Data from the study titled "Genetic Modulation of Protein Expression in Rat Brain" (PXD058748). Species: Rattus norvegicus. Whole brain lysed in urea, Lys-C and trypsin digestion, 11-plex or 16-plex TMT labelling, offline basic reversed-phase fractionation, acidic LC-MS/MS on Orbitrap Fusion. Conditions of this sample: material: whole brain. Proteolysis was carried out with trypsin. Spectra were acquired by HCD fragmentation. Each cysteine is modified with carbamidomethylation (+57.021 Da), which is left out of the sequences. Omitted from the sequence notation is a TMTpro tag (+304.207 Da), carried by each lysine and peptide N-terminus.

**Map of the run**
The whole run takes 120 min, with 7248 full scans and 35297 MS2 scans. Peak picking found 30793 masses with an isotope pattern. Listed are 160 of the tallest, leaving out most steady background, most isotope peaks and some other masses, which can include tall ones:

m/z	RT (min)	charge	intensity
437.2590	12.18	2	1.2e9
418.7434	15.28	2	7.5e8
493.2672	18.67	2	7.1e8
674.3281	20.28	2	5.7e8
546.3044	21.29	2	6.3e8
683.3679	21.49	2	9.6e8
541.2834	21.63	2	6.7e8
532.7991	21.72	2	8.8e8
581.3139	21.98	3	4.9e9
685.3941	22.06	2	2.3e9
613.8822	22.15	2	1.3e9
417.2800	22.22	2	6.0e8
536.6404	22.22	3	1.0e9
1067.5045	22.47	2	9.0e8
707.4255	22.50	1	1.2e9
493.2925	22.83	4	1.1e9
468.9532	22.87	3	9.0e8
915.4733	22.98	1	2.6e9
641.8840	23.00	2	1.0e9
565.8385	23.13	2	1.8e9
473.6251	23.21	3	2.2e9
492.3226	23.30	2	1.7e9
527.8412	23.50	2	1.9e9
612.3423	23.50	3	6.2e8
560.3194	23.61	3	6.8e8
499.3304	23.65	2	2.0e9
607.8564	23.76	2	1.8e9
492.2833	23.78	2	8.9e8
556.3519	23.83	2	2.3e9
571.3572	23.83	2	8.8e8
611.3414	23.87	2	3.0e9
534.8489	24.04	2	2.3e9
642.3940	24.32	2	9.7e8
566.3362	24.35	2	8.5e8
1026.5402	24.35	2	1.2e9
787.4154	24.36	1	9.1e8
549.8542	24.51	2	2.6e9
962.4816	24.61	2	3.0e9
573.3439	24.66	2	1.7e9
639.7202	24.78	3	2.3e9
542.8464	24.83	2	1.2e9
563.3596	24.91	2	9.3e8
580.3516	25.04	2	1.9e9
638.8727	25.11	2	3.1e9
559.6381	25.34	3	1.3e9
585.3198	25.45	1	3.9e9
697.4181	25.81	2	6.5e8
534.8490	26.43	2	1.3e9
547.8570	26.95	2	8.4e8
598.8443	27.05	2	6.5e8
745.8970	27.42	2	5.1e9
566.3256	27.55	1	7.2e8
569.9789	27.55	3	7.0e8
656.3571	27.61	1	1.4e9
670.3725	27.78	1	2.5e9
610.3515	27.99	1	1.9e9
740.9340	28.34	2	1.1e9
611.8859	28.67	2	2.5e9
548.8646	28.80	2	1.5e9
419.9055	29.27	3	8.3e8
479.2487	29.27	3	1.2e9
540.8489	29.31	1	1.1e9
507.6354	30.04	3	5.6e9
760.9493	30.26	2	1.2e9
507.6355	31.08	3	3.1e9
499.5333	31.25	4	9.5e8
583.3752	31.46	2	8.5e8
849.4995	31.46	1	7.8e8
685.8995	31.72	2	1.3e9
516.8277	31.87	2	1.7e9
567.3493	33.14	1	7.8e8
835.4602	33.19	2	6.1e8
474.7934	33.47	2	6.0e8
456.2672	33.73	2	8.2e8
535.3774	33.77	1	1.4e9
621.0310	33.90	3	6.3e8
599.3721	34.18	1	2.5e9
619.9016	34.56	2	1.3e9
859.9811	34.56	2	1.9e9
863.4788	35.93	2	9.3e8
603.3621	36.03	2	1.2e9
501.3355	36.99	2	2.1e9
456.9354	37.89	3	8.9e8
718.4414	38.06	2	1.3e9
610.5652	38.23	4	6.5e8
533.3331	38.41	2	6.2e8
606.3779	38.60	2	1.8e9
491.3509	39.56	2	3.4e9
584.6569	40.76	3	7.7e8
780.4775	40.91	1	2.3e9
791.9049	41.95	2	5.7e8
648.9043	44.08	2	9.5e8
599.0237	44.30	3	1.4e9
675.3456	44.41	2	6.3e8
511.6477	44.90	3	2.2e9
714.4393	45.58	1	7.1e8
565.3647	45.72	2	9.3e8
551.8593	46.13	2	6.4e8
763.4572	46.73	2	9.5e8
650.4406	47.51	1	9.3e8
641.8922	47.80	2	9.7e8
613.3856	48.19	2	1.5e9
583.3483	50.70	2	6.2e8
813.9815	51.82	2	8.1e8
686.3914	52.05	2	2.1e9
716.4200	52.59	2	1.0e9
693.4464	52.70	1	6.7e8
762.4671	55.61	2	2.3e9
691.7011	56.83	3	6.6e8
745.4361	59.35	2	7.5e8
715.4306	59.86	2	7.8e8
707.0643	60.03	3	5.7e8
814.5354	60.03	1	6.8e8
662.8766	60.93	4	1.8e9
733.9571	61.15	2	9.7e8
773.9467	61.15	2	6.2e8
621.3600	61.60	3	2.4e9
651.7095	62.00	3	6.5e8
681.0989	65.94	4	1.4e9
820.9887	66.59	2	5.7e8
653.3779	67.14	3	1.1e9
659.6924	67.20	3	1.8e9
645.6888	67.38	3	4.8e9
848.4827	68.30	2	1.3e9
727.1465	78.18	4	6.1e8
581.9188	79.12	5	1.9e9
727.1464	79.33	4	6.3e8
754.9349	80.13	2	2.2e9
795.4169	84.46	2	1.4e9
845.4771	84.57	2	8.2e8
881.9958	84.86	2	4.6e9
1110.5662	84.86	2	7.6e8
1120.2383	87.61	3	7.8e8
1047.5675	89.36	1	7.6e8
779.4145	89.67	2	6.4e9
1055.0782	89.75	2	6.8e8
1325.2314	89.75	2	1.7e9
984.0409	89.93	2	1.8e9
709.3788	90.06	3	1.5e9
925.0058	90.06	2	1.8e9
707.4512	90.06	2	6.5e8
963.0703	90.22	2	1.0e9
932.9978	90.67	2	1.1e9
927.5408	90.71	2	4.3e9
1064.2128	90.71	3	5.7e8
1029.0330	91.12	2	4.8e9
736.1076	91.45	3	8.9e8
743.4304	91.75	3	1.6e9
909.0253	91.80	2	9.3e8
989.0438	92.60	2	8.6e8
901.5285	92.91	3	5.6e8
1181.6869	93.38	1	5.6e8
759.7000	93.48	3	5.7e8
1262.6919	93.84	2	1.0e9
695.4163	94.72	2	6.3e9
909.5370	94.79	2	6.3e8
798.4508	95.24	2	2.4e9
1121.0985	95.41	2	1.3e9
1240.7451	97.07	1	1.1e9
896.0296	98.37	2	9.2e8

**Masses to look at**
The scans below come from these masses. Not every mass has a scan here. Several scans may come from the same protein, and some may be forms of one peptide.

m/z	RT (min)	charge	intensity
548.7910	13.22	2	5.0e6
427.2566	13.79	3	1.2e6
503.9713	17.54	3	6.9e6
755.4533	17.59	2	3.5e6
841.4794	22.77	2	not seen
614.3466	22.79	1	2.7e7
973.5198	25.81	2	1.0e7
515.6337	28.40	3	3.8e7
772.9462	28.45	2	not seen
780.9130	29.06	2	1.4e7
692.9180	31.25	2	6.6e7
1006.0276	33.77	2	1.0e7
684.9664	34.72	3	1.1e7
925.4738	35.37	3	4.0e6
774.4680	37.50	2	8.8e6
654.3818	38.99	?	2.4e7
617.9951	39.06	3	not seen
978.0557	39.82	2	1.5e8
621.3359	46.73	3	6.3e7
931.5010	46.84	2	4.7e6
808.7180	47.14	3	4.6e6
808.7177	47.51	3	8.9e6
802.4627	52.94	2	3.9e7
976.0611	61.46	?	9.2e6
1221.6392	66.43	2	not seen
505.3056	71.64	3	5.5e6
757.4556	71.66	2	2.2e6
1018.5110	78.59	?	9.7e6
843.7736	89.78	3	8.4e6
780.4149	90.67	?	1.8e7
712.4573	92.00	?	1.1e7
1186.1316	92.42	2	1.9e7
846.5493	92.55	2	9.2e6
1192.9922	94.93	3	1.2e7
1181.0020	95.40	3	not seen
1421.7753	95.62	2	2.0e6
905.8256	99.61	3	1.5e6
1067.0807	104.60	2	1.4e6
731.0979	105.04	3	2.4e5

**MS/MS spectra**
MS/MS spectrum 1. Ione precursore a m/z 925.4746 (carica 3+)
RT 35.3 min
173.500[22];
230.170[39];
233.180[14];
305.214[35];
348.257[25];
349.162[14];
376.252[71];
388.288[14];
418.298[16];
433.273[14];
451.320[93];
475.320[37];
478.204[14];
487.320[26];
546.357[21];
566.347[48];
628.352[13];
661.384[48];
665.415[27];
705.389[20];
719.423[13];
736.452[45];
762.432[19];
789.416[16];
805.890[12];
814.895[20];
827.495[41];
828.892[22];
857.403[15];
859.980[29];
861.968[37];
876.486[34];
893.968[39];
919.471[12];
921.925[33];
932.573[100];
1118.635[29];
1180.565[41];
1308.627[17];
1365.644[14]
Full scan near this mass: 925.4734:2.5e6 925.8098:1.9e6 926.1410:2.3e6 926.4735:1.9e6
Explained peaks: tag ion (305.214), a1 (348.257), int. GPGH (349.162), b1 (376.252), y1 (451.320), b2 (475.320), int. PGHGE (478.204), b3 (546.357), y2 (566.347), y9 2+ (628.352), b4 (661.384), y3 (665.415), y11 2+ (705.389), y4-NH3 (719.423), y4 (736.452), b5 (762.432), y13-NH3 2+ (789.416), b14 2+ (828.892), b15 2+ (857.403), p-H2O 3+ (919.471), b16 2+ (921.925), y6 (932.573), y8 (1118.635), b9 (1180.565), b10 (1308.627), b11 (1365.644)
Best match: AVADTSSEDQGPGHGEPVAVDK, 0.99
From: Zinc fingers and homeoboxes protein 3 (Zhx3, Q80Z36)

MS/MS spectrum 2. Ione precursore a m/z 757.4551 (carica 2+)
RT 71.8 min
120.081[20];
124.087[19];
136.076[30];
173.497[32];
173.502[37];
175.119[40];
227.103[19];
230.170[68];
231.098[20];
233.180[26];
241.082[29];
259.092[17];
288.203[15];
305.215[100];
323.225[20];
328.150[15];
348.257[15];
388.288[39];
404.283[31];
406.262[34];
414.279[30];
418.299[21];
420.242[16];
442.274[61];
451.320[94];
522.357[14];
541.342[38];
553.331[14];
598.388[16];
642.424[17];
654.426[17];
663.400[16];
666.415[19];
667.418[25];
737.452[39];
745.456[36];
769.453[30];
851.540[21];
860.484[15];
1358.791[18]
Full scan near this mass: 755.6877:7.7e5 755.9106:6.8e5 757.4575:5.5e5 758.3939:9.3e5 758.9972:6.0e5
Explained peaks: immonium F (120.081), tag ion (305.215), a1 (414.279), b1 (442.274), y1 (451.320), b2 (541.342), y2 (598.388), b3 (654.426), y3 (745.456), b4 (769.453), y4 (860.484)
Best match: HVIDFFK, 0.99
From: RNA-binding protein 12 (Rbm12, A0A9K3Y8G9)

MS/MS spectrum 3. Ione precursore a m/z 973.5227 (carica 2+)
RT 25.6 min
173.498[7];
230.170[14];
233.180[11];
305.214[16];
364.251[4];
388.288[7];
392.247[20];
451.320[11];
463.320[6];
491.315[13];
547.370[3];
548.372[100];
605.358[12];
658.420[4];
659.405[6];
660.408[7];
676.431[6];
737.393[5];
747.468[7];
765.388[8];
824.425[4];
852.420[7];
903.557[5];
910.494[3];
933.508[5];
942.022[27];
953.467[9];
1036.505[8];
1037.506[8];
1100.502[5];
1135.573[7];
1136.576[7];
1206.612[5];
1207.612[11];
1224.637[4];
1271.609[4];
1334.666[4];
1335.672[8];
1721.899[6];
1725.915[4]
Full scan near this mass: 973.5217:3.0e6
Explained peaks: tag ion (305.214), a1 (364.251), b1 (392.247), y1 (451.320), a2 (463.320), b2 (491.315), y2 (548.372), b3 (605.358), y3-H2O (658.420), y3-NH3 (659.405), y3 (676.431), a4 (737.393), y4 (747.468), b4 (765.388), a5 (824.425), b5 (852.420), b6 (953.467), b7-CH4SO (1036.505), b7-CH4SO iso1 (1037.506), b7 (1100.502), b8-CH4SO (1135.573), b8-CH4SO iso1 (1136.576), b9-CH4SO (1206.612), b10-CH4SO (1334.666)
Best match: SVNCSTM(+15.99)VAQPK, 0.99
From: Septin (Septin7, A2VCW8)

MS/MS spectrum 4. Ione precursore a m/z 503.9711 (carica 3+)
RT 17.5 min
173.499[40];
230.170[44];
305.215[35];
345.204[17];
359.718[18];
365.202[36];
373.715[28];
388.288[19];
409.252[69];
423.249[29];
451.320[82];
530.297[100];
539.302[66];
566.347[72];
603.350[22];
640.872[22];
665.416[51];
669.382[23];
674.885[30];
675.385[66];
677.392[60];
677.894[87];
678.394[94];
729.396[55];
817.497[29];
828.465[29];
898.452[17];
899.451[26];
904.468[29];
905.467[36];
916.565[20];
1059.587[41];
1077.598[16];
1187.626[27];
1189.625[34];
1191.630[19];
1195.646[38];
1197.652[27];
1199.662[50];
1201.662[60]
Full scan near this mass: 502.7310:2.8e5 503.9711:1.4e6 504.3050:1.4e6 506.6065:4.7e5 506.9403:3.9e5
Explained peaks: tag ion (305.215), b3 2+ (345.204), b4-NH3 2+ (365.202), b4 2+ (373.715), b5 2+ (423.249), y1 (451.320), b7 2+ (530.297), y2 (566.347), y3 (665.416), b4-NH3 (729.396), b5-NH3 (828.465), b7 (1059.587)
Best match: RNNGVVDK, 0.99
From: Bifunctional purine biosynthesis protein ATIC (Atic, O35567)

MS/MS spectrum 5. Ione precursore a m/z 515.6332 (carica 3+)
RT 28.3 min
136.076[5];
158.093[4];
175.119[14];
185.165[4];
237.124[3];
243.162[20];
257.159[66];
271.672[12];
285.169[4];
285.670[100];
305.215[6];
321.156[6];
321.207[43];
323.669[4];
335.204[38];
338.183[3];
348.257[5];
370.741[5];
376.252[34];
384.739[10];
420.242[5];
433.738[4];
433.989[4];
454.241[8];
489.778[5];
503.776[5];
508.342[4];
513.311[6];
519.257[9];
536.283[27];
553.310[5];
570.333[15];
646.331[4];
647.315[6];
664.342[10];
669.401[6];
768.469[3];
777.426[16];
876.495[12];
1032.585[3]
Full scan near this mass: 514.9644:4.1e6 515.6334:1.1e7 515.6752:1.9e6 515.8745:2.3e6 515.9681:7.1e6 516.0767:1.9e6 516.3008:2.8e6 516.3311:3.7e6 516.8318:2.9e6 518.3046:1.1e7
Explained peaks: immonium Y (136.076), y1-NH3 (158.093), y1 (175.119), b2 2+ (257.159), b3 2+ (285.670), tag ion (305.215), y2-NH3 (321.156), y5-H2O 2+ (323.669), b4 2+ (335.204), y2 (338.183), a1 (348.257), b1 (376.252), b5 2+ (384.739), b2 (513.311), y4-NH3 (519.257), y4 (536.283), b3 (570.333), y5-H2O (646.331), y5-NH3 (647.315), y5 (664.342), b4 (669.401), b5 (768.469), y6 (777.426), y7 (876.495), y9 (1032.585)
Best match: AHGVVIQPTYR, 0.99
From: Cd200 molecule (Cd200, A0A1W2Q5Z8)

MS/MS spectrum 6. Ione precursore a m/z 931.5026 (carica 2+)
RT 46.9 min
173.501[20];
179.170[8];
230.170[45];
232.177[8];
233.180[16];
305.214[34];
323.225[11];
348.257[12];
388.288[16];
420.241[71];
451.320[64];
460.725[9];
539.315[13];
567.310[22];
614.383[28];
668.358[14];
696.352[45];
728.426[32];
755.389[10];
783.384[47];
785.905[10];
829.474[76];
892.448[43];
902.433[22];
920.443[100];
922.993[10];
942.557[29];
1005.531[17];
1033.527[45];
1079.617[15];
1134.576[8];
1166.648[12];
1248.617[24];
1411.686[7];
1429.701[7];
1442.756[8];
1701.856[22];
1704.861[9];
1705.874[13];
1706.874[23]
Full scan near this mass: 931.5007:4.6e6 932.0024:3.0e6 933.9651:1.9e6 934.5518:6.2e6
Explained peaks: tag ion (305.214), b1 (420.241), y1 (451.320), b5 2+ (460.725), a2 (539.315), b2 (567.310), y2 (614.383), a3 (668.358), b3 (696.352), y3 (728.426), a4 (755.389), b4 (783.384), y4 (829.474), a5 (892.448), b5-H2O (902.433), b5 (920.443), p-NH3 2+ (922.993), y5 (942.557), a6 (1005.531), b6 (1033.527), y6 (1079.617), b7 (1134.576), y7 (1166.648), b8 (1248.617), b9 (1411.686), y9 (1442.756)
Best match: DFESHITNYK, 0.99
From: Eukaryotic translation initiation factor 3 subunit C (Eif3c, B5DFC8)

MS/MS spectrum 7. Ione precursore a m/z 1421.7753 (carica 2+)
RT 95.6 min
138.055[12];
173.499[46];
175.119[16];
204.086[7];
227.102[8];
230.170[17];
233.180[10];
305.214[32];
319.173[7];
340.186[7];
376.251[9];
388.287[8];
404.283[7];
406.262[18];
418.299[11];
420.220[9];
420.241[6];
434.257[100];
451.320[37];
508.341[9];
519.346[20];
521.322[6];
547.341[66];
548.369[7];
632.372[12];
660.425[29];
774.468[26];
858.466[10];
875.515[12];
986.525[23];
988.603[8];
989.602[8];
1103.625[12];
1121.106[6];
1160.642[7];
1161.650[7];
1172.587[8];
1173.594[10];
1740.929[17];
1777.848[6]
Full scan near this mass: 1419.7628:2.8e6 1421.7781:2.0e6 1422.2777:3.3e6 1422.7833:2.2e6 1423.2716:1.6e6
Explained peaks: y1 (175.119), int. PE (227.102), tag ion (305.214), y3 (319.173), int. PEI (340.186), a1 (406.262), y4 (420.220), b1 (434.257), a2 (519.346), b2 (547.341), y6 (632.372), b3 (660.425), b4 (774.468), y8 (858.466), b5 (875.515), y10 (986.525), b6 (988.603), b6 iso1 (989.602), b7 (1103.625), b8 (1160.642), b8 iso1 (1161.650), y12 (1172.587), y12 iso1 (1173.594)
Best match: EIINTIDGIGGLGIGEGAPEIVTGSR, 0.99
From: Dynein axonemal assembly factor 10 (Dnaaf10, A0ABK0LB32)

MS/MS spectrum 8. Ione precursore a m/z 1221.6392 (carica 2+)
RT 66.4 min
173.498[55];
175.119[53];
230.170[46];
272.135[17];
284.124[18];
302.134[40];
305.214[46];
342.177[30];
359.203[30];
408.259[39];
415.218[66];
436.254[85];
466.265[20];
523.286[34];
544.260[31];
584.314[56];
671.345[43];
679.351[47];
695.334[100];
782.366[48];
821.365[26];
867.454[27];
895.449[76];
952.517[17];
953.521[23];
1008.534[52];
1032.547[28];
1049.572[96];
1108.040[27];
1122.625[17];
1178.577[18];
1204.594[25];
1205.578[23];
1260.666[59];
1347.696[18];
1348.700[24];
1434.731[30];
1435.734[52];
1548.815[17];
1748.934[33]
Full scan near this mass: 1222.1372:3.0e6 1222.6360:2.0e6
Explained peaks: y1 (175.119), tag ion (305.214), y3-NH3 (342.177), y3 (359.203), a1 (408.259), b1 (436.254), int. PPALS (466.265), b2 (523.286), y5 (584.314), y6 (671.345), b4 (695.334), b5 (782.366), a6 (867.454), b6 (895.449), y9 (952.517), b7 (1008.534), y10-NH3 (1032.547), y10 (1049.572), y12 (1260.666), y13 (1347.696), y13 iso1 (1348.700), y14 (1434.731), y14 iso1 (1435.734)
Best match: MSGDSLISSPNPPALSPQPSR, 0.99
From: Mitochondrial antiviral-signaling protein (Mavs, Q66HG9)

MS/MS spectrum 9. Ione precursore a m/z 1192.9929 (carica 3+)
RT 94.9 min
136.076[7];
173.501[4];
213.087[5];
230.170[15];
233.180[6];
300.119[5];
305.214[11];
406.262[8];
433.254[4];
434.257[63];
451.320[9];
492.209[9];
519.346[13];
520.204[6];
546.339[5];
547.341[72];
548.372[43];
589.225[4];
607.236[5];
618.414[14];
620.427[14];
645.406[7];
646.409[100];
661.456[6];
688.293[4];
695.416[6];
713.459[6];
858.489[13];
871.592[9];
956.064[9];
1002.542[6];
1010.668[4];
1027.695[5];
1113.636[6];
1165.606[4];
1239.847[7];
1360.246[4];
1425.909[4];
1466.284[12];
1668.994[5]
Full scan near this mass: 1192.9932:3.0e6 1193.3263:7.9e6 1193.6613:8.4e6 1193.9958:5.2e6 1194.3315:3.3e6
Explained peaks: immonium Y (136.076), int. PD (213.087), int. PDS (300.119), tag ion (305.214), a1 (406.262), b1 (434.257), y1 (451.320), a2 (519.346), int. PDSGY (520.204), b2 (547.341), y2 (548.372), int. PDSGYS (607.236), a3 (618.414), y8 2+ (620.427), b3 (646.409), y3 (661.456), y10 2+ (713.459), b5 (858.489), y5 (871.592), y14 2+ (956.064), b7 (1002.542), y6-NH3 (1010.668), y6 (1027.695), y17 2+ (1113.636), b8 (1165.606), y8 (1239.847), y22 2+ (1360.246), y10 (1425.909), y24 2+ (1466.284), y12 (1668.994)
Best match: EIVPDSGYSVSIDEINEADLVRPLLPK, 0.99
From: Protein SON (Son, F1MAQ7)

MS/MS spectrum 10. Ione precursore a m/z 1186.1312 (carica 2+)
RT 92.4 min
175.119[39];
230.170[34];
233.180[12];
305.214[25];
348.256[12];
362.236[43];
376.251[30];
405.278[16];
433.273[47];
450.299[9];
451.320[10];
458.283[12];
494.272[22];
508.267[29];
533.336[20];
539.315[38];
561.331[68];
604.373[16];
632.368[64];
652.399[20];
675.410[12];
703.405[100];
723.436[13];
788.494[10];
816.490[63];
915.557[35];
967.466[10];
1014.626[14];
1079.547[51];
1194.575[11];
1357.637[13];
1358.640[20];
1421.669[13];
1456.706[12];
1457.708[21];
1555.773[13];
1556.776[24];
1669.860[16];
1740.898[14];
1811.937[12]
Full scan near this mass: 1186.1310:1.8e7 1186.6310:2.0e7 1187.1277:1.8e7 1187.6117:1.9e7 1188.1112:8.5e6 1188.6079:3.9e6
Explained peaks: y1 (175.119), tag ion (305.214), b1 (362.236), a2 (405.278), b2 (433.273), y4 (494.272), a3 (533.336), b3 (561.331), a4 (604.373), b4 (632.368), a5 (675.410), b5 (703.405), a6 (788.494), b6 (816.490), b7 (915.557), b8 (1014.626), y9 (1079.547), y10 (1194.575), y11 (1357.637), y11 iso1 (1358.640), y12 (1456.706), y12 iso1 (1457.708), y13 (1555.773), y13 iso1 (1556.776)
Best match: GAQAAIVVYDITNQETFAR, 0.99
From: small monomeric GTPase (Rab5b, F7F3T1)
Probable second peptide in the scan: AYIATQGPLAETTEDFWR (2+, m/z 1187.10): y3 (508.267), b2 (539.315), b3 (652.399), b4 (723.436), y12 (1421.669)

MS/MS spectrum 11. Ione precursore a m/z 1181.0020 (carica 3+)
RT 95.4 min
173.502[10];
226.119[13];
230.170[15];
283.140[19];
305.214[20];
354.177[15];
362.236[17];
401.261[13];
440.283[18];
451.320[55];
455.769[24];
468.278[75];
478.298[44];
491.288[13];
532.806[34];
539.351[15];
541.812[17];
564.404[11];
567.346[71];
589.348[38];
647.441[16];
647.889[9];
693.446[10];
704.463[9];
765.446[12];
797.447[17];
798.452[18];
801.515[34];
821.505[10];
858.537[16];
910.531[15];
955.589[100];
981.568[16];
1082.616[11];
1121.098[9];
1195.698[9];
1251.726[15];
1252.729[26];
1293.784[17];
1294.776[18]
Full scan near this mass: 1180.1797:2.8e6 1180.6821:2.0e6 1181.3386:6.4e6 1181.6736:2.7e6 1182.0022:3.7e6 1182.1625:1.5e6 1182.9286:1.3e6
Explained peaks: int. APG (226.119), int. PGQ (283.140), tag ion (305.214), int. PGQA (354.177), b1 (362.236), y5 2+ (401.261), y1 (451.320), y7 2+ (478.298), y3 (647.441), y4 (704.463), b6 (797.447), y5 (801.515), y6 (858.537), b7 (910.531), y7 (955.589), b8 (981.568), b9 (1082.616), b10 (1195.698), y11 (1293.784), b11 (1294.776)
Best match: GPPPSGIATLVSGIAGGGTPGQAPGALPGPGPVK, 0.90
From: Dynactin subunit 1 (C4h2orf81, A0ABK0LN67)

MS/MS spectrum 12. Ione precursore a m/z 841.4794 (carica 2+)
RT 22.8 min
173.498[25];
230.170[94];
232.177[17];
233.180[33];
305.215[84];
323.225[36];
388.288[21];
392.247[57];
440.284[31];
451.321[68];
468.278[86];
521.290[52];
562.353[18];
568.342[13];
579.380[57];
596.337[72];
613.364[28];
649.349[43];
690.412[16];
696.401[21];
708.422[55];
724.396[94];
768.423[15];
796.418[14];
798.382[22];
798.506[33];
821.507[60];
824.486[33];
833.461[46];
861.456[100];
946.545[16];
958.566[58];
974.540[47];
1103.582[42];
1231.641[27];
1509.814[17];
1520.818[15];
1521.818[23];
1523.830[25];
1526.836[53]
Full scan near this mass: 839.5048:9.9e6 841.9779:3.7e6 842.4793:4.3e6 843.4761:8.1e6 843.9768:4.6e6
Explained peaks: tag ion (305.215), a1 (440.284), y1 (451.321), b1 (468.278), y2-NH3 (562.353), a2 (568.342), y2 (579.380), b2 (596.337), y3-H2O (690.412), a3 (696.401), y3 (708.422), b3 (724.396), y4 (821.507), a4 (833.461), b4 (861.456), a5 (946.545), y5 (958.566), b5 (974.540), b6 (1103.582), b7 (1231.641)
Best match: YQQHLEQK, 0.99
From: WD repeat domain 47 (Wdr47, G3V9M3)

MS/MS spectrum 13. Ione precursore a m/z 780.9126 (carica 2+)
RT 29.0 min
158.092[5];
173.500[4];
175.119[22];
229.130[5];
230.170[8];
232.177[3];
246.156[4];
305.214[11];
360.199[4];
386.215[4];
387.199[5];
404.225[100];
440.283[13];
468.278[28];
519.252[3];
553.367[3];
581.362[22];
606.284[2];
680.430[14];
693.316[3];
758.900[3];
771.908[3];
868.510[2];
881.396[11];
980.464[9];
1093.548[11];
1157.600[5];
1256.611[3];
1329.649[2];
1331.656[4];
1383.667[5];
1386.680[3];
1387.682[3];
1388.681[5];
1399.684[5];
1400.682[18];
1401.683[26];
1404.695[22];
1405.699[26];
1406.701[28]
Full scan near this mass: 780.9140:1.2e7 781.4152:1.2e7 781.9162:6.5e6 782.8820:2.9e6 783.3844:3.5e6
Explained peaks: y1-NH3 (158.092), y1 (175.119), y2-NH3 (229.130), y2 (246.156), tag ion (305.214), y4-H2O (386.215), y4-NH3 (387.199), y4 (404.225), a1 (440.283), b1 (468.278), y5 (519.252), a2 (553.367), b2 (581.362), y6 (606.284), b3 (680.430), y7 (693.316), p-H2O 2+ (771.908), b5 (868.510), y9 (881.396), y10 (980.464), y11 (1093.548), b8 (1157.600)
Best match: YLVTSSSDGTAR, 0.99
From: Jouberin (Ahi1, Q6DTM3)

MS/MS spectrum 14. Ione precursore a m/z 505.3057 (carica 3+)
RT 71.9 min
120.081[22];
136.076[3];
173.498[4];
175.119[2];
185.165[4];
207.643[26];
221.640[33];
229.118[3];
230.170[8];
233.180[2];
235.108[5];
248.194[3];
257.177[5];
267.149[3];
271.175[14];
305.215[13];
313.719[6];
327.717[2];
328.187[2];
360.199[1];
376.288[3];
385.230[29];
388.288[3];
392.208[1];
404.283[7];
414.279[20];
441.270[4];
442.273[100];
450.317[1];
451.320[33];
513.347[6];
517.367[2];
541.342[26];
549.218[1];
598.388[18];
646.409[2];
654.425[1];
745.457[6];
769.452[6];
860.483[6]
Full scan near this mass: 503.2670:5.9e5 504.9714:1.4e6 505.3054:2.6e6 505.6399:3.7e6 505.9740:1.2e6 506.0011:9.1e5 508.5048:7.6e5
The same neutral mass as scan 2, in a different charge state and at about the same time. Recurring here: that scan's b1, b2, b3, b4, y1, y2, y3 and y4.
Explained peaks: immonium F (120.081), b1 2+ (221.640), int. ID (229.118), b2 2+ (271.175), tag ion (305.215), b3 2+ (327.717), int. VID (328.187), b4 2+ (385.230), a1 (414.279), b1 (442.273), y1 (451.320), a2 (513.347), b2 (541.342), y2 (598.388), b3 (654.425), y3 (745.457), b4 (769.452), y4 (860.483)
Best match: HVIDFFK, 0.99
From: RNA-binding protein 12 (Rbm12, A0A9K3Y8G9)

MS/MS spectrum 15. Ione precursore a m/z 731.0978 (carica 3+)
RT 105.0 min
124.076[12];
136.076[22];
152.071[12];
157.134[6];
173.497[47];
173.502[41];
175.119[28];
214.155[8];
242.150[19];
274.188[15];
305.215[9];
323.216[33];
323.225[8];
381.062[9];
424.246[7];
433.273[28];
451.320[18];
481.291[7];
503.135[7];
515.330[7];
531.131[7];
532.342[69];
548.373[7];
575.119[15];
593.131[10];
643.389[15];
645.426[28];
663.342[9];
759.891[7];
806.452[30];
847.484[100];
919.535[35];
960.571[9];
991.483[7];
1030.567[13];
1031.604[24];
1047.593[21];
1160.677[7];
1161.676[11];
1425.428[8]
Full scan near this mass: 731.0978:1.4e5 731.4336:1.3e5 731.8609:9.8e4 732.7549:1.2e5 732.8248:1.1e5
Explained peaks: immonium Y (136.076), y1 (175.119), int. IQ-CO (214.155), int. IQ (242.150), y2 (274.188), tag ion (305.215), b1 (433.273), y4 (515.330), b2 (532.342), y5 (643.389), b3 (645.426), y6 (806.452), b5 (847.484), y7 (919.535), b6 (960.571), y8-NH3 (1030.567), b7 (1031.604), y8 (1047.593), y9 (1160.677)
Best match: QVLSDLAIQIYQQLVR, 0.99
From: Unconventional myosin-Va (Myo5a, Q9QYF3)

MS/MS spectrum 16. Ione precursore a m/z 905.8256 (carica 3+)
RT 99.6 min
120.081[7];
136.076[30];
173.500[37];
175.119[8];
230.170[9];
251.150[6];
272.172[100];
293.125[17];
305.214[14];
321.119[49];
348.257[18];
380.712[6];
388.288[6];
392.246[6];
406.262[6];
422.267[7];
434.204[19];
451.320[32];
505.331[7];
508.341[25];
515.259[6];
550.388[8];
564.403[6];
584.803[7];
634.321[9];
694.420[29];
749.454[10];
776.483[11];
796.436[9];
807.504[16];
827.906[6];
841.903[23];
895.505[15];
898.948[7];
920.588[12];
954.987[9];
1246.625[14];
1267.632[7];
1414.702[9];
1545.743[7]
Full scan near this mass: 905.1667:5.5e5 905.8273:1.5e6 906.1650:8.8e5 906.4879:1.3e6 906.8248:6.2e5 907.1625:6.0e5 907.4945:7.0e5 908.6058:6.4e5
Explained peaks: immonium F (120.081), tag ion (305.214), b1 (406.262), y1 (451.320), y2 (508.341), y3 (694.420), b5 (796.436), y4 (807.504), b12 2+ (841.903), b6 (895.505), y5 (920.588), b14 2+ (954.987), b9 (1267.632), b10 (1414.702), b11 (1545.743)
Best match: TTTTSVQDEFMHLLLWGK, 0.99
From: Anaphase-promoting complex subunit 4 (Anapc4, A0ABK0LM14)

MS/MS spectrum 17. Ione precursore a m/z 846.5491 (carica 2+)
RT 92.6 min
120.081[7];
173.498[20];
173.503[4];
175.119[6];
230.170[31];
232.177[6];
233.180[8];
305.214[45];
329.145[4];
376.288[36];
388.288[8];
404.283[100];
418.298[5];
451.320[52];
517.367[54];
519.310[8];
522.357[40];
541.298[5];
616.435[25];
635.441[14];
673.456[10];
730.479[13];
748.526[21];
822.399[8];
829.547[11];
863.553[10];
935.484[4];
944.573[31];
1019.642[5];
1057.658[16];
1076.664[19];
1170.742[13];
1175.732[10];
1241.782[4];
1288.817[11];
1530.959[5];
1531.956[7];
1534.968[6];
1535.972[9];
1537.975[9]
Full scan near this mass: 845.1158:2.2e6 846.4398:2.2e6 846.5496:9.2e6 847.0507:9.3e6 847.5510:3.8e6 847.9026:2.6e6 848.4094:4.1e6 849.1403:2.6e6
Explained peaks: tag ion (305.214), int. GGVD (329.145), a1 (376.288), b1 (404.283), y1 (451.320), b2 (517.367), y2 (522.357), b3 (616.435), y3 (635.441), b4 (673.456), b5 (730.479), y4 (748.526), b6 (829.547), y5 (863.553), b7 (944.573), y7 (1019.642), b8 (1057.658), y8 (1076.664), b9 (1170.742), y9 (1175.732), b10 (1241.782), y10 (1288.817)
Best match: VIVGGVDLLAK, 0.99
From: Kinesin-like protein (Kif3a, A0A8I6AP89)

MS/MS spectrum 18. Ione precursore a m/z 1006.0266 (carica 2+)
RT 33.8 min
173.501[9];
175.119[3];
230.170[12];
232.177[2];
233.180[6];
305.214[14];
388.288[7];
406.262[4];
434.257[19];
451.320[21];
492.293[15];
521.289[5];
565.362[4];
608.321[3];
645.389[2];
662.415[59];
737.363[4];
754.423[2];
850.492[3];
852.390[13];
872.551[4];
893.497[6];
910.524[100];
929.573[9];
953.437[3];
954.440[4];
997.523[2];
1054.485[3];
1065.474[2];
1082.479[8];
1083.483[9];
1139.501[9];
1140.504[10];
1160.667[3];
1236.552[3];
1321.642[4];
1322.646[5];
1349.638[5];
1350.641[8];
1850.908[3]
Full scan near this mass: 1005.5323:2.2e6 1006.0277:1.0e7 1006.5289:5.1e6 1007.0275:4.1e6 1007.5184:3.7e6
Explained peaks: tag ion (305.214), a1 (406.262), b1 (434.257), y1 (451.320), b2 (521.289), y2 (565.362), b3 (608.321), y3-NH3 (645.389), y3 (662.415), b4 (737.363), b5 (852.390), y5 (872.551), y6 (929.573), b6 (953.437), b6 iso1 (954.440), a7 (1054.485), b7 (1082.479), b7 iso1 (1083.483), b8 (1139.501), b8 iso1 (1140.504), b9 (1236.552), a10 (1321.642), a10 iso1 (1322.646), b10 (1349.638)
Best match: ESSEDTEGPLPNK, 0.99
From: Protein SON (Son, F1MAQ7)

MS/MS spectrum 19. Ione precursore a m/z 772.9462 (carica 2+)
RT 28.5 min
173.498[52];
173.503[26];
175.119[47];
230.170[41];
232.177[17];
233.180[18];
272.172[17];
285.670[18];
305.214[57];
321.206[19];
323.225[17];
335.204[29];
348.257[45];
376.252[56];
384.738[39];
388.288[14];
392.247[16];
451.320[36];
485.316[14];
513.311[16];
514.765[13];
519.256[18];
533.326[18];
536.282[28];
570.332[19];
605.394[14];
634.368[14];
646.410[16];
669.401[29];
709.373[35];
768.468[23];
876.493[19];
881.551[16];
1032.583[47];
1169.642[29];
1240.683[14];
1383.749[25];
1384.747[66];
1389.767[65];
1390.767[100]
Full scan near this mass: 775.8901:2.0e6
The same neutral mass as scan 5, at another charge and at about the same time. Shared peaks include that scan's b3, b4, b5, b5 2+, y1, y4, y7 and y9.
Explained peaks: y1 (175.119), tag ion (305.214), a1 (348.257), b1 (376.252), b5 2+ (384.738), a2 (485.316), b2 (513.311), y4-NH3 (519.256), y4 (536.282), b3 (570.332), b4 (669.401), b5 (768.468), y7 (876.493), b6 (881.551), y9 (1032.583), y10 (1169.642)
Best match: AHGVVIQPTYR, 0.99
From: Cd200 molecule (Cd200, A0A1W2Q5Z8)

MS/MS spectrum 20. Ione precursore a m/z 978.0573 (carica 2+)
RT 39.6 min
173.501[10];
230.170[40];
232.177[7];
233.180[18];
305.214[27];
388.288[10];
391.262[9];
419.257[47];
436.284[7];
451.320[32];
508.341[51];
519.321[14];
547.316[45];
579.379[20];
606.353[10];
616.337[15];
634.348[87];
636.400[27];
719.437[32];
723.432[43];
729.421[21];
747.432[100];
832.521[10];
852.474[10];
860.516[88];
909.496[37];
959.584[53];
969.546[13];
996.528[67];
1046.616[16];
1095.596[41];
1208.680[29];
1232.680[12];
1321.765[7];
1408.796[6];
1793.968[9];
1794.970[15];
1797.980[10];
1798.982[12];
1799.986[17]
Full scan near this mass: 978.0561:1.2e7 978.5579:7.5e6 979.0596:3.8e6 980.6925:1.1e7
Explained peaks: tag ion (305.214), a1 (391.262), b1 (419.257), y1 (451.320), y2 (508.341), a2 (519.321), b2 (547.316), y3 (579.379), a3 (606.353), b3-H2O (616.337), b3 (634.348), y4 (636.400), a4 (719.437), y5 (723.432), b4-H2O (729.421), b4 (747.432), a5 (832.521), y6 (852.474), b5 (860.516), y7 (909.496), b6 (959.584), p-NH3 2+ (969.546), y8 (996.528), b7 (1046.616), y9 (1095.596), y10 (1208.680), b9 (1232.680), y11 (1321.765), y12 (1408.796)
Best match: NQSIIVSGESGAGK, 0.99
From: Unconventional myosin-Va (Myo5a, Q9QYF3) (or a close relative)

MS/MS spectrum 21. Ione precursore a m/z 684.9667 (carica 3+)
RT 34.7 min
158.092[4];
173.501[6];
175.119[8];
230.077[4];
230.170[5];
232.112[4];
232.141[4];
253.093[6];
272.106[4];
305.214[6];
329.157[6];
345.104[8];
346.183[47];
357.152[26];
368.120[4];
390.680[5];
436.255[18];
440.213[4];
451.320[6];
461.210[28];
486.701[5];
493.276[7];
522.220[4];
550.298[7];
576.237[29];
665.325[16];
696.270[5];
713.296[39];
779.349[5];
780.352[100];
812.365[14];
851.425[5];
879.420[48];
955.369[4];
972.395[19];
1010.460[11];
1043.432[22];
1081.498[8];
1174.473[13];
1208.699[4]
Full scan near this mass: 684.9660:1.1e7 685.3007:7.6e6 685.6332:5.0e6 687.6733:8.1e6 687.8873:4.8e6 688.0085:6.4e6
Explained peaks: y1-NH3 (158.092), y1 (175.119), int. DN (230.077), y2 (232.141), int. HD (253.093), tag ion (305.214), y3-NH3 (329.157), int. DDN (345.104), y3 (346.183), y6 2+ (357.152), int. HDD (368.120), b1 (436.255), y4 (461.210), y8 2+ (486.701), b2 (493.276), y9 2+ (522.220), b3 (550.298), y5 (576.237), b4 (665.325), y6-NH3 (696.270), y6 (713.296), b5 (780.352), y7 (812.365), a6 (851.425), b6 (879.420), y8-NH3 (955.369), y8 (972.395), b7 (1010.460), y9 (1043.432), b8 (1081.498), y10 (1174.473)
Best match: MGGDDVMACVHDDNGR, 0.99
From: DOMON domain-containing protein FRRS1L (Frrs1l, D3ZE85)

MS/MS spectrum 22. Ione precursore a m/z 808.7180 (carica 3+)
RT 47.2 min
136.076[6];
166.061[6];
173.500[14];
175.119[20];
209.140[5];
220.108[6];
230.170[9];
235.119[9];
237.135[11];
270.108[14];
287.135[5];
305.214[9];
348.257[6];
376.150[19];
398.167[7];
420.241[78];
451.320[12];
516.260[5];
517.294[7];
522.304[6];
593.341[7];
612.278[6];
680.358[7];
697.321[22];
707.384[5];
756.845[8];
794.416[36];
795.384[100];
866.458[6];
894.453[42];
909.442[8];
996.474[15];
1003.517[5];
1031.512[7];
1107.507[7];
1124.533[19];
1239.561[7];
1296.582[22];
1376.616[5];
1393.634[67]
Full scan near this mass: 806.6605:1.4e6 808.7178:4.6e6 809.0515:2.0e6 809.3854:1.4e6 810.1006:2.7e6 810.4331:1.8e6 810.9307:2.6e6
Explained peaks: immonium Y (136.076), y1 (175.119), int. VH-CO (209.140), int. HP (235.119), int. VH (237.135), int. PGD (270.108), tag ion (305.214), int. PYD (376.150), int. PGDQ (398.167), b1 (420.241), b6 2+ (516.260), b2 (517.294), y4 (522.304), y5 (593.341), int. PYDVH (612.278), b3 (680.358), y13 2+ (697.321), y6 (707.384), y14-H2O 2+ (756.845), y7 (794.416), b4 (795.384), a5 (866.458), b5 (894.453), y8 (909.442), y9 (996.474), a6 (1003.517), b6 (1031.512), y10-NH3 (1107.507), y10 (1124.533), y11 (1239.561), y12 (1296.582), y13-NH3 (1376.616), y13 (1393.634)
Best match: DPYDVHPGDQSDSNASFLR, 0.99
From: Ankyrin 2 (Ank2, A0ABK0LKJ6)

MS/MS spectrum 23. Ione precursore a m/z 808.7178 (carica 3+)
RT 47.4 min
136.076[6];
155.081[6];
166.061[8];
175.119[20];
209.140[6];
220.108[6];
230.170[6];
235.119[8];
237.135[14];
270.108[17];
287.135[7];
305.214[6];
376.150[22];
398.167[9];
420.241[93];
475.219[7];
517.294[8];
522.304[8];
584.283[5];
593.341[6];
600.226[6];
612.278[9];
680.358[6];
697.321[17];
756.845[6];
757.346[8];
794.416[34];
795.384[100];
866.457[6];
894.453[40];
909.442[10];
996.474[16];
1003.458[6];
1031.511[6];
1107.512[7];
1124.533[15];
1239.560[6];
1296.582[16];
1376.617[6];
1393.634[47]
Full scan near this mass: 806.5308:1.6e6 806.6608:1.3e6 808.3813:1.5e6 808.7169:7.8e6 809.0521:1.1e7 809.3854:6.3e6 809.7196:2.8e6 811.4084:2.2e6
The same precursor as scan 22 and at about the same time. Shared peaks include scan 22's y7, y8, y9, y10, y11, y12, y13 and y13 2+.
Explained peaks: immonium Y (136.076), int. PG (155.081), y1 (175.119), int. VH-CO (209.140), int. HP (235.119), int. VH (237.135), int. PGD (270.108), tag ion (305.214), int. PYD (376.150), int. PGDQ (398.167), b1 (420.241), int. PYDV (475.219), b2 (517.294), y4 (522.304), y5 (593.341), int. PGDQSD (600.226), int. PYDVH (612.278), b3 (680.358), y13 2+ (697.321), y14-H2O 2+ (756.845), y14-H2O 2+ iso1 (757.346), y7 (794.416), b4 (795.384), a5 (866.457), b5 (894.453), y8 (909.442), y9 (996.474), b6 (1031.511), y10-NH3 (1107.512), y10 (1124.533), y11 (1239.560), y12 (1296.582), y13-NH3 (1376.617), y13 (1393.634)
Best match: DPYDVHPGDQSDSNASFLR, 0.99
From: Ankyrin 2 (Ank2, A0ABK0LKJ6)

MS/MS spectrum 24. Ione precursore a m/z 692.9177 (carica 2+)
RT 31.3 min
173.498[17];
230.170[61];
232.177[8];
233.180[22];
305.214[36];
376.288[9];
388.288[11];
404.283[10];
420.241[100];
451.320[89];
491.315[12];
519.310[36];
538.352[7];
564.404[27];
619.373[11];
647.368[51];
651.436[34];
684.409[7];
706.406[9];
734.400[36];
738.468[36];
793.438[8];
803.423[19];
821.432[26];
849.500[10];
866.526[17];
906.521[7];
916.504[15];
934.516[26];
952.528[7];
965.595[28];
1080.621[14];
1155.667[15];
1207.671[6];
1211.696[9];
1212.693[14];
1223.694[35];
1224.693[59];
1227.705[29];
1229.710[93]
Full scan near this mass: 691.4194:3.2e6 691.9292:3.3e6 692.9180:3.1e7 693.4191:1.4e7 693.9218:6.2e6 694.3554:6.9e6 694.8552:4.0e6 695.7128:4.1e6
Explained peaks: tag ion (305.214), a1 (376.288), b1 (404.283), y1 (451.320), y2 (538.352), y3 (651.436), p-NH3 2+ (684.409), a4 (706.406), b4 (734.400), y5-H2O (849.500), a6 (906.521), b6-H2O (916.504), b6 (934.516)
Best match: VNSEISK, 0.45; VNESISK, 0.20; VDSASGIK, 0.05
From: Microtubule-associated protein 9 (Map9, D3ZAG3), if the peptide is right

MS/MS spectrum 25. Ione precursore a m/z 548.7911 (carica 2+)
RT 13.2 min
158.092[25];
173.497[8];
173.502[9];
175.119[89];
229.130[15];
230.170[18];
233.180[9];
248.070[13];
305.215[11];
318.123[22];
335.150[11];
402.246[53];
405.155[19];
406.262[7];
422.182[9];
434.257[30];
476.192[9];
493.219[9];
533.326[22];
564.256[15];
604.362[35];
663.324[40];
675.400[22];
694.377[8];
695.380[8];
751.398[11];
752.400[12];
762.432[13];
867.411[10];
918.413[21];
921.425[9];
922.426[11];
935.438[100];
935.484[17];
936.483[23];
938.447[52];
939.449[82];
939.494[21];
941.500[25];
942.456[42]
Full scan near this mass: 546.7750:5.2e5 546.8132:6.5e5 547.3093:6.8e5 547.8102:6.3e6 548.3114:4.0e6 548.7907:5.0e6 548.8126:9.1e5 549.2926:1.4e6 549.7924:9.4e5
Explained peaks: y1-NH3 (158.092), y1 (175.119), tag ion (305.215), y2-NH3 (318.123), y2 (335.150), y3-NH3 (405.155), a1 (406.262), y3 (422.182), b1 (434.257), y4-NH3 (476.192), y4 (493.219), b2 (533.326), y5 (564.256), b3 (604.362), y6 (663.324), b4 (675.400), b5 (762.432)
Best match: EVAASCR, 0.99
From: Transmembrane protein 132B (Tmem132b, A0A0G2K3D9)

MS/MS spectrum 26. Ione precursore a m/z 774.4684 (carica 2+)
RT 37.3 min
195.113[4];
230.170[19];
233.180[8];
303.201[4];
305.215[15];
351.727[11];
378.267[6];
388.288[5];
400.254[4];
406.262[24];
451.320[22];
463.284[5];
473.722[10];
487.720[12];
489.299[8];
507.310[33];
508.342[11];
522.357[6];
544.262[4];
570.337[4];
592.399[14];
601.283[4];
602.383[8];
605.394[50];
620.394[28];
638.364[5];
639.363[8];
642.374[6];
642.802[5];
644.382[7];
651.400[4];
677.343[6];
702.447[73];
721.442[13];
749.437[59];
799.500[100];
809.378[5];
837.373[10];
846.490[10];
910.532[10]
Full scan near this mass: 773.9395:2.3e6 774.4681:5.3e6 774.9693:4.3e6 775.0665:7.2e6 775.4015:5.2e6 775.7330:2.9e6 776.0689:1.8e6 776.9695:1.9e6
Explained peaks: int. PP (195.113), tag ion (305.215), y4 2+ (351.727), a1 (378.267), y5 2+ (400.254), b1 (406.262), y1 (451.320), b2-H2O (489.299), b2 (507.310), y2 (508.342), a3 (592.399), b3-H2O (602.383), y3 (605.394), b3 (620.394), y4 (702.447), a4 (721.442), b4 (749.437), y5 (799.500), b5 (846.490), y6-H2O (910.532)
Best match: TTIEPPPGK, 0.99
From: Echinoderm microtubule-associated protein-like 4 (Eml4, A0A0G2K2Z0)

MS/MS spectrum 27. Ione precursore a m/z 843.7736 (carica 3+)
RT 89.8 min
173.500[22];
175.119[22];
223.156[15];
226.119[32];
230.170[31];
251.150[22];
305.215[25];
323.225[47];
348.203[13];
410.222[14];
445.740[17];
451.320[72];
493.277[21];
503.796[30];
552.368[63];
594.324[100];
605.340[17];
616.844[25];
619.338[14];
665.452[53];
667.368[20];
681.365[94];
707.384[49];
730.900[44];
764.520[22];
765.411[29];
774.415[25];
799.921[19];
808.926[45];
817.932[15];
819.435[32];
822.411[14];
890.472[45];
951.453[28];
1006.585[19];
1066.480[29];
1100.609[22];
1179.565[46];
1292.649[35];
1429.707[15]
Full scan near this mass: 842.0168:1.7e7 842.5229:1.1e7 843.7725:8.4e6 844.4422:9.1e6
Explained peaks: y1 (175.119), tag ion (305.215), int. PLH (348.203), b2 (493.277), b3 (594.324), b9 2+ (619.338), b10-NH3 2+ (667.368), y6 (707.384), b5 (819.435), y7 (822.411), b6 (890.472), y8 (951.453), y9 (1066.480), b8 (1100.609), y10 (1179.565), y11 (1292.649), y12 (1429.707)
Best match: GMTPQAPLHLLDEDYLGQAR, 0.99
From: Phosphodiesterase (Pde7b, A0A8I6AIQ8)

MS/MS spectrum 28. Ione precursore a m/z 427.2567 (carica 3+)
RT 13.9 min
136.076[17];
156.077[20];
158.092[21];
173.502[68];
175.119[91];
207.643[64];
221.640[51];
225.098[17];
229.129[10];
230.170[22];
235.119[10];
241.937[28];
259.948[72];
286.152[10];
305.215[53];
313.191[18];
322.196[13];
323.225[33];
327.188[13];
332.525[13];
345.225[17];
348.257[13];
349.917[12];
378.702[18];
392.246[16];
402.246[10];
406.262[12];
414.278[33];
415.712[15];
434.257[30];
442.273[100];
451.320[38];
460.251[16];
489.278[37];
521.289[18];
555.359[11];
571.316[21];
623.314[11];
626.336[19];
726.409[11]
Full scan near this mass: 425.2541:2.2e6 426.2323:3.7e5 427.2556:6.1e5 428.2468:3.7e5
Explained peaks: y1-NH3 (158.092), y1 (175.119), b1 2+ (221.640), y2-NH3 (286.152), tag ion (305.215), y3 (402.246), a1 (414.278), b1 (442.273), y4 (489.278), b2 (555.359), y5 (626.336)
Best match: HLVHSVQR, 0.99
From: Disks large-associated protein 4 (Dlgap4, P97839)

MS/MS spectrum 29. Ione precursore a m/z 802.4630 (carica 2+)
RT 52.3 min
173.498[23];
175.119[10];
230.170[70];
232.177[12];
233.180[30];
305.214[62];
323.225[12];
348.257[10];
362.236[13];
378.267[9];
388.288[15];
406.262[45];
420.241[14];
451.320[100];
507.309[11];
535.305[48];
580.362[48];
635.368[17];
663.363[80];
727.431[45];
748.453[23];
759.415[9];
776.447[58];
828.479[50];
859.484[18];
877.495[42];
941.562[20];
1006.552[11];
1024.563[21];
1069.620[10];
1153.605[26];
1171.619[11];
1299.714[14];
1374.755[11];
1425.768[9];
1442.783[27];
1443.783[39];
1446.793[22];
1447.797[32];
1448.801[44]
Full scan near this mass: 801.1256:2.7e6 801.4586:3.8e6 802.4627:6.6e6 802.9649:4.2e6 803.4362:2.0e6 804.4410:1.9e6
Explained peaks: tag ion (305.214), a1 (378.267), b1 (406.262), y1 (451.320), a2 (507.309), b2 (535.305), y2 (580.362), a3 (635.368), b3 (663.363), y3 (727.431), a4 (748.453), b4-NH3 (759.415), b4 (776.447), y4 (828.479), b5-H2O (859.484), b5 (877.495), y5 (941.562), b6-H2O (1006.552), b6 (1024.563), y6 (1069.620), b7 (1153.605)
Best match: TEQLTFEK, 0.99
From: Dual specificity protein phosphatase 12 (Dusp12, Q9JIM4)

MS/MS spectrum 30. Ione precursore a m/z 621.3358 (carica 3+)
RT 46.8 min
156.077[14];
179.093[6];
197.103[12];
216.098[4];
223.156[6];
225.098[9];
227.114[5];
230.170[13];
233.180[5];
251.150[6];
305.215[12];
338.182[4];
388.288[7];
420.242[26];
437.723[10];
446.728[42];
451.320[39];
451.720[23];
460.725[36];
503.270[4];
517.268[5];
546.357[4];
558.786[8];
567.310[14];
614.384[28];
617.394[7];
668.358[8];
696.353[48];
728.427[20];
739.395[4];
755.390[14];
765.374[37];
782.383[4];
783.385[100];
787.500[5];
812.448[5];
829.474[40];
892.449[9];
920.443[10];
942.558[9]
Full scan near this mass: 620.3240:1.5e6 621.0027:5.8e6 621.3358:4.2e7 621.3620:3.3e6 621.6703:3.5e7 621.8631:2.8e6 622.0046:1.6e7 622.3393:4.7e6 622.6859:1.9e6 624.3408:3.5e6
The same neutral mass as scan 6, at another charge and at about the same time. Recurring here: scan 6's b4, b5, b5 2+, y1, y2, y3, y4 and y5.
Explained peaks: int. SH-CO (197.103), int. TN (216.098), int. HI-CO (223.156), int. SH (225.098), int. HI (251.150), tag ion (305.215), int. SHI (338.182), b1 (420.242), y1 (451.320), b5-H2O 2+ (451.720), b5 2+ (460.725), b6 2+ (517.268), b7-H2O 2+ (558.786), b2 (567.310), y2 (614.384), a3 (668.358), b3 (696.353), y3 (728.427), a4 (755.390), b4-H2O (765.374), b4 (783.385), y4-NH3 (812.448), y4 (829.474), a5 (892.449), b5 (920.443), y5 (942.558)
Best match: DFESHITNYK, 0.99
From: Eukaryotic translation initiation factor 3 subunit C (Eif3c, B5DFC8)

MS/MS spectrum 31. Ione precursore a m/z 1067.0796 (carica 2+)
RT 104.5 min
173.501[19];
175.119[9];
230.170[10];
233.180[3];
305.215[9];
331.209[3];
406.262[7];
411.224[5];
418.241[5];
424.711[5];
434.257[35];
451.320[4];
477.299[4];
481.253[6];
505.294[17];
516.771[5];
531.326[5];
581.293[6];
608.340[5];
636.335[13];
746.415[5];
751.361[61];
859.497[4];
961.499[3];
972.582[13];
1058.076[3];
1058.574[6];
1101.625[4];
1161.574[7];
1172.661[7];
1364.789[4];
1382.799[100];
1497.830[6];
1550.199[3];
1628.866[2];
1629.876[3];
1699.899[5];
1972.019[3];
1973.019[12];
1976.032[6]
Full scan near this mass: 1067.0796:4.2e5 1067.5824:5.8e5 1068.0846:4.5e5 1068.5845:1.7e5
Explained peaks: y1 (175.119), tag ion (305.215), y3 (331.209), a1 (406.262), int. PIAE (411.224), y4 (418.241), b1 (434.257), a2 (477.299), b2 (505.294), y5 (531.326), a3 (608.340), b3 (636.335), y7 (746.415), b4 (751.361), y8 (859.497), b6 (961.499), y9 (972.582), p-H2O 2+ (1058.076), p-NH3 2+ (1058.574), y10 (1101.625), b8 (1161.574), y11 (1172.661), y13-H2O (1364.789), y13 (1382.799), y14 (1497.830), y15 (1628.866), y15 iso1 (1629.876), y16 (1699.899)
Best match: EAMDPIAELLSQLSGVR, 0.99
From: E3 ubiquitin-protein ligase KCMF1 (Kcmf1, A0A0G2JX46)

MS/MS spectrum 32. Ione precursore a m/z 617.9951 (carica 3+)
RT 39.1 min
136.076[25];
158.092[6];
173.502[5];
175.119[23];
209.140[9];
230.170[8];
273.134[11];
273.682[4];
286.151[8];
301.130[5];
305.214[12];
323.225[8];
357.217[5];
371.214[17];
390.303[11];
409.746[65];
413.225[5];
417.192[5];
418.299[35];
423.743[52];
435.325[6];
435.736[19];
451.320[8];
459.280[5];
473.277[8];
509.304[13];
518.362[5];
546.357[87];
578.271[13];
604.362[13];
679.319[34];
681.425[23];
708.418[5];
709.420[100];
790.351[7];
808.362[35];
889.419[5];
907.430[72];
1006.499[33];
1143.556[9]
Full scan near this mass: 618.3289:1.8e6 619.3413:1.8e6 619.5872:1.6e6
Explained peaks: immonium Y (136.076), y1-NH3 (158.092), y1 (175.119), int. YH-CO (273.134), y3-NH3 (286.151), int. YH (301.130), tag ion (305.214), a1 (390.303), y4-NH3 (417.192), b1 (418.299), b4 2+ (423.743), b5 2+ (473.277), a2 (518.362), b2 (546.357), y6 (578.271), y7 (679.319), a3 (681.425), b3 (709.420), y8-H2O (790.351), y8 (808.362), y9-H2O (889.419), y9 (907.430), y10 (1006.499), y11 (1143.556)
Best match: IQYHVVETGSMGAR, 0.99
From: Transmembrane 9 superfamily member 2 (Tm9sf2, Q66HG5)

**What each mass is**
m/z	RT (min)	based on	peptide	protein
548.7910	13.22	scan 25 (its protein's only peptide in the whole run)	EVAASCR	Tmem132b (rests on one peptide)
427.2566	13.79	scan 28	HLVHSVQR	Dlgap4
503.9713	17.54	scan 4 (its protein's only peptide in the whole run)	RNNGVVDK	Atic (rests on one peptide)
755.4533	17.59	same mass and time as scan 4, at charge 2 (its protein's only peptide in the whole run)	RNNGVVDK	Atic (rests on one peptide)
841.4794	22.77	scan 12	YQQHLEQK	Wdr47
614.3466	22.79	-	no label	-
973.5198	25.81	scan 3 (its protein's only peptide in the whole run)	SVNCSTM(+15.99)VAQPK	Septin7 (rests on one peptide)
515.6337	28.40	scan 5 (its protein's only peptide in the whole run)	AHGVVIQPTYR	Cd200 (rests on one peptide)
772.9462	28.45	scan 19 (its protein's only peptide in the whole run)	AHGVVIQPTYR	Cd200 (rests on one peptide)
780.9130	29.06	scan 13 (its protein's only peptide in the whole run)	YLVTSSSDGTAR	Ahi1 (rests on one peptide)
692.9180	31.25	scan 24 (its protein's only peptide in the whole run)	VNSEISK (only a guess)	Map9, if the peptide is right (rests on one peptide)
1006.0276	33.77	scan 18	ESSEDTEGPLPNK	Son
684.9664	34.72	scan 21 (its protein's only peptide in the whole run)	MGGDDVMACVHDDNGR	Frrs1l (rests on one peptide)
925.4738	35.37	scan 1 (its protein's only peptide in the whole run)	AVADTSSEDQGPGHGEPVAVDK	Zhx3 (rests on one peptide)
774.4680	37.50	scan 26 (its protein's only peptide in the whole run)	TTIEPPPGK	Eml4 (rests on one peptide)
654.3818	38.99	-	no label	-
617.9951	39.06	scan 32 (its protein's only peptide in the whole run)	IQYHVVETGSMGAR	Tm9sf2 (rests on one peptide)
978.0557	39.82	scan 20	NQSIIVSGESGAGK	Myo5a (or a close relative)
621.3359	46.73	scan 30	DFESHITNYK	Eif3c
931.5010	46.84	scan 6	DFESHITNYK	Eif3c
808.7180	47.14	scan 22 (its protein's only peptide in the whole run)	DPYDVHPGDQSDSNASFLR	Ank2 (rests on one peptide)
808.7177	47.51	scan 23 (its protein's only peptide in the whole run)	DPYDVHPGDQSDSNASFLR	Ank2 (rests on one peptide)
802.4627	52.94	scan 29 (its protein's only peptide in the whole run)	TEQLTFEK	Dusp12 (rests on one peptide)
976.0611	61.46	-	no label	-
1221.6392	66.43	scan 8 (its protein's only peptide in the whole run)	MSGDSLISSPNPPALSPQPSR	Mavs (rests on one peptide)
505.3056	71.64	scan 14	HVIDFFK	Rbm12
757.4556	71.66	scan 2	HVIDFFK	Rbm12
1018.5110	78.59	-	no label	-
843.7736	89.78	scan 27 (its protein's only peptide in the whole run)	GMTPQAPLHLLDEDYLGQAR	Pde7b (rests on one peptide)
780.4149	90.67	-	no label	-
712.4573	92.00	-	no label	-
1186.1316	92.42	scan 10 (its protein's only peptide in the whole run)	GAQAAIVVYDITNQETFAR	Rab5b (rests on one peptide)
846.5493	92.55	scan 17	VIVGGVDLLAK	Kif3a
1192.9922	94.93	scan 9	EIVPDSGYSVSIDEINEADLVRPLLPK	Son
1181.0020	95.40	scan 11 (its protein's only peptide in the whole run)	GPPPSGIATLVSGIAGGGTPGQAPGALPGPGPVK	C4h2orf81 (rests on one peptide)
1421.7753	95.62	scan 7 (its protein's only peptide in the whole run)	EIINTIDGIGGLGIGEGAPEIVTGSR	Dnaaf10 (rests on one peptide)
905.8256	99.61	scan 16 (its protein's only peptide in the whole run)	TTTTSVQDEFMHLLLWGK	Anapc4 (rests on one peptide)
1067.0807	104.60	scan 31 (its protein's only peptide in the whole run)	EAMDPIAELLSQLSGVR	Kcmf1 (rests on one peptide)
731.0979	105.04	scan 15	QVLSDLAIQIYQQLVR	Myo5a

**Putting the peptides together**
- Scans 9 and 18: 2 peptides of Protein SON (Son, F1MAQ7). These scans cover residues 1721-1760 of its 2446 residues.
- Scans 15 and 20: 2 peptides of Unconventional myosin-Va (Myo5a, Q9QYF3). These scans cover residues 156-169 and 1573-1588 of its 1828 residues. 1 of the peptides could also come from a close relative.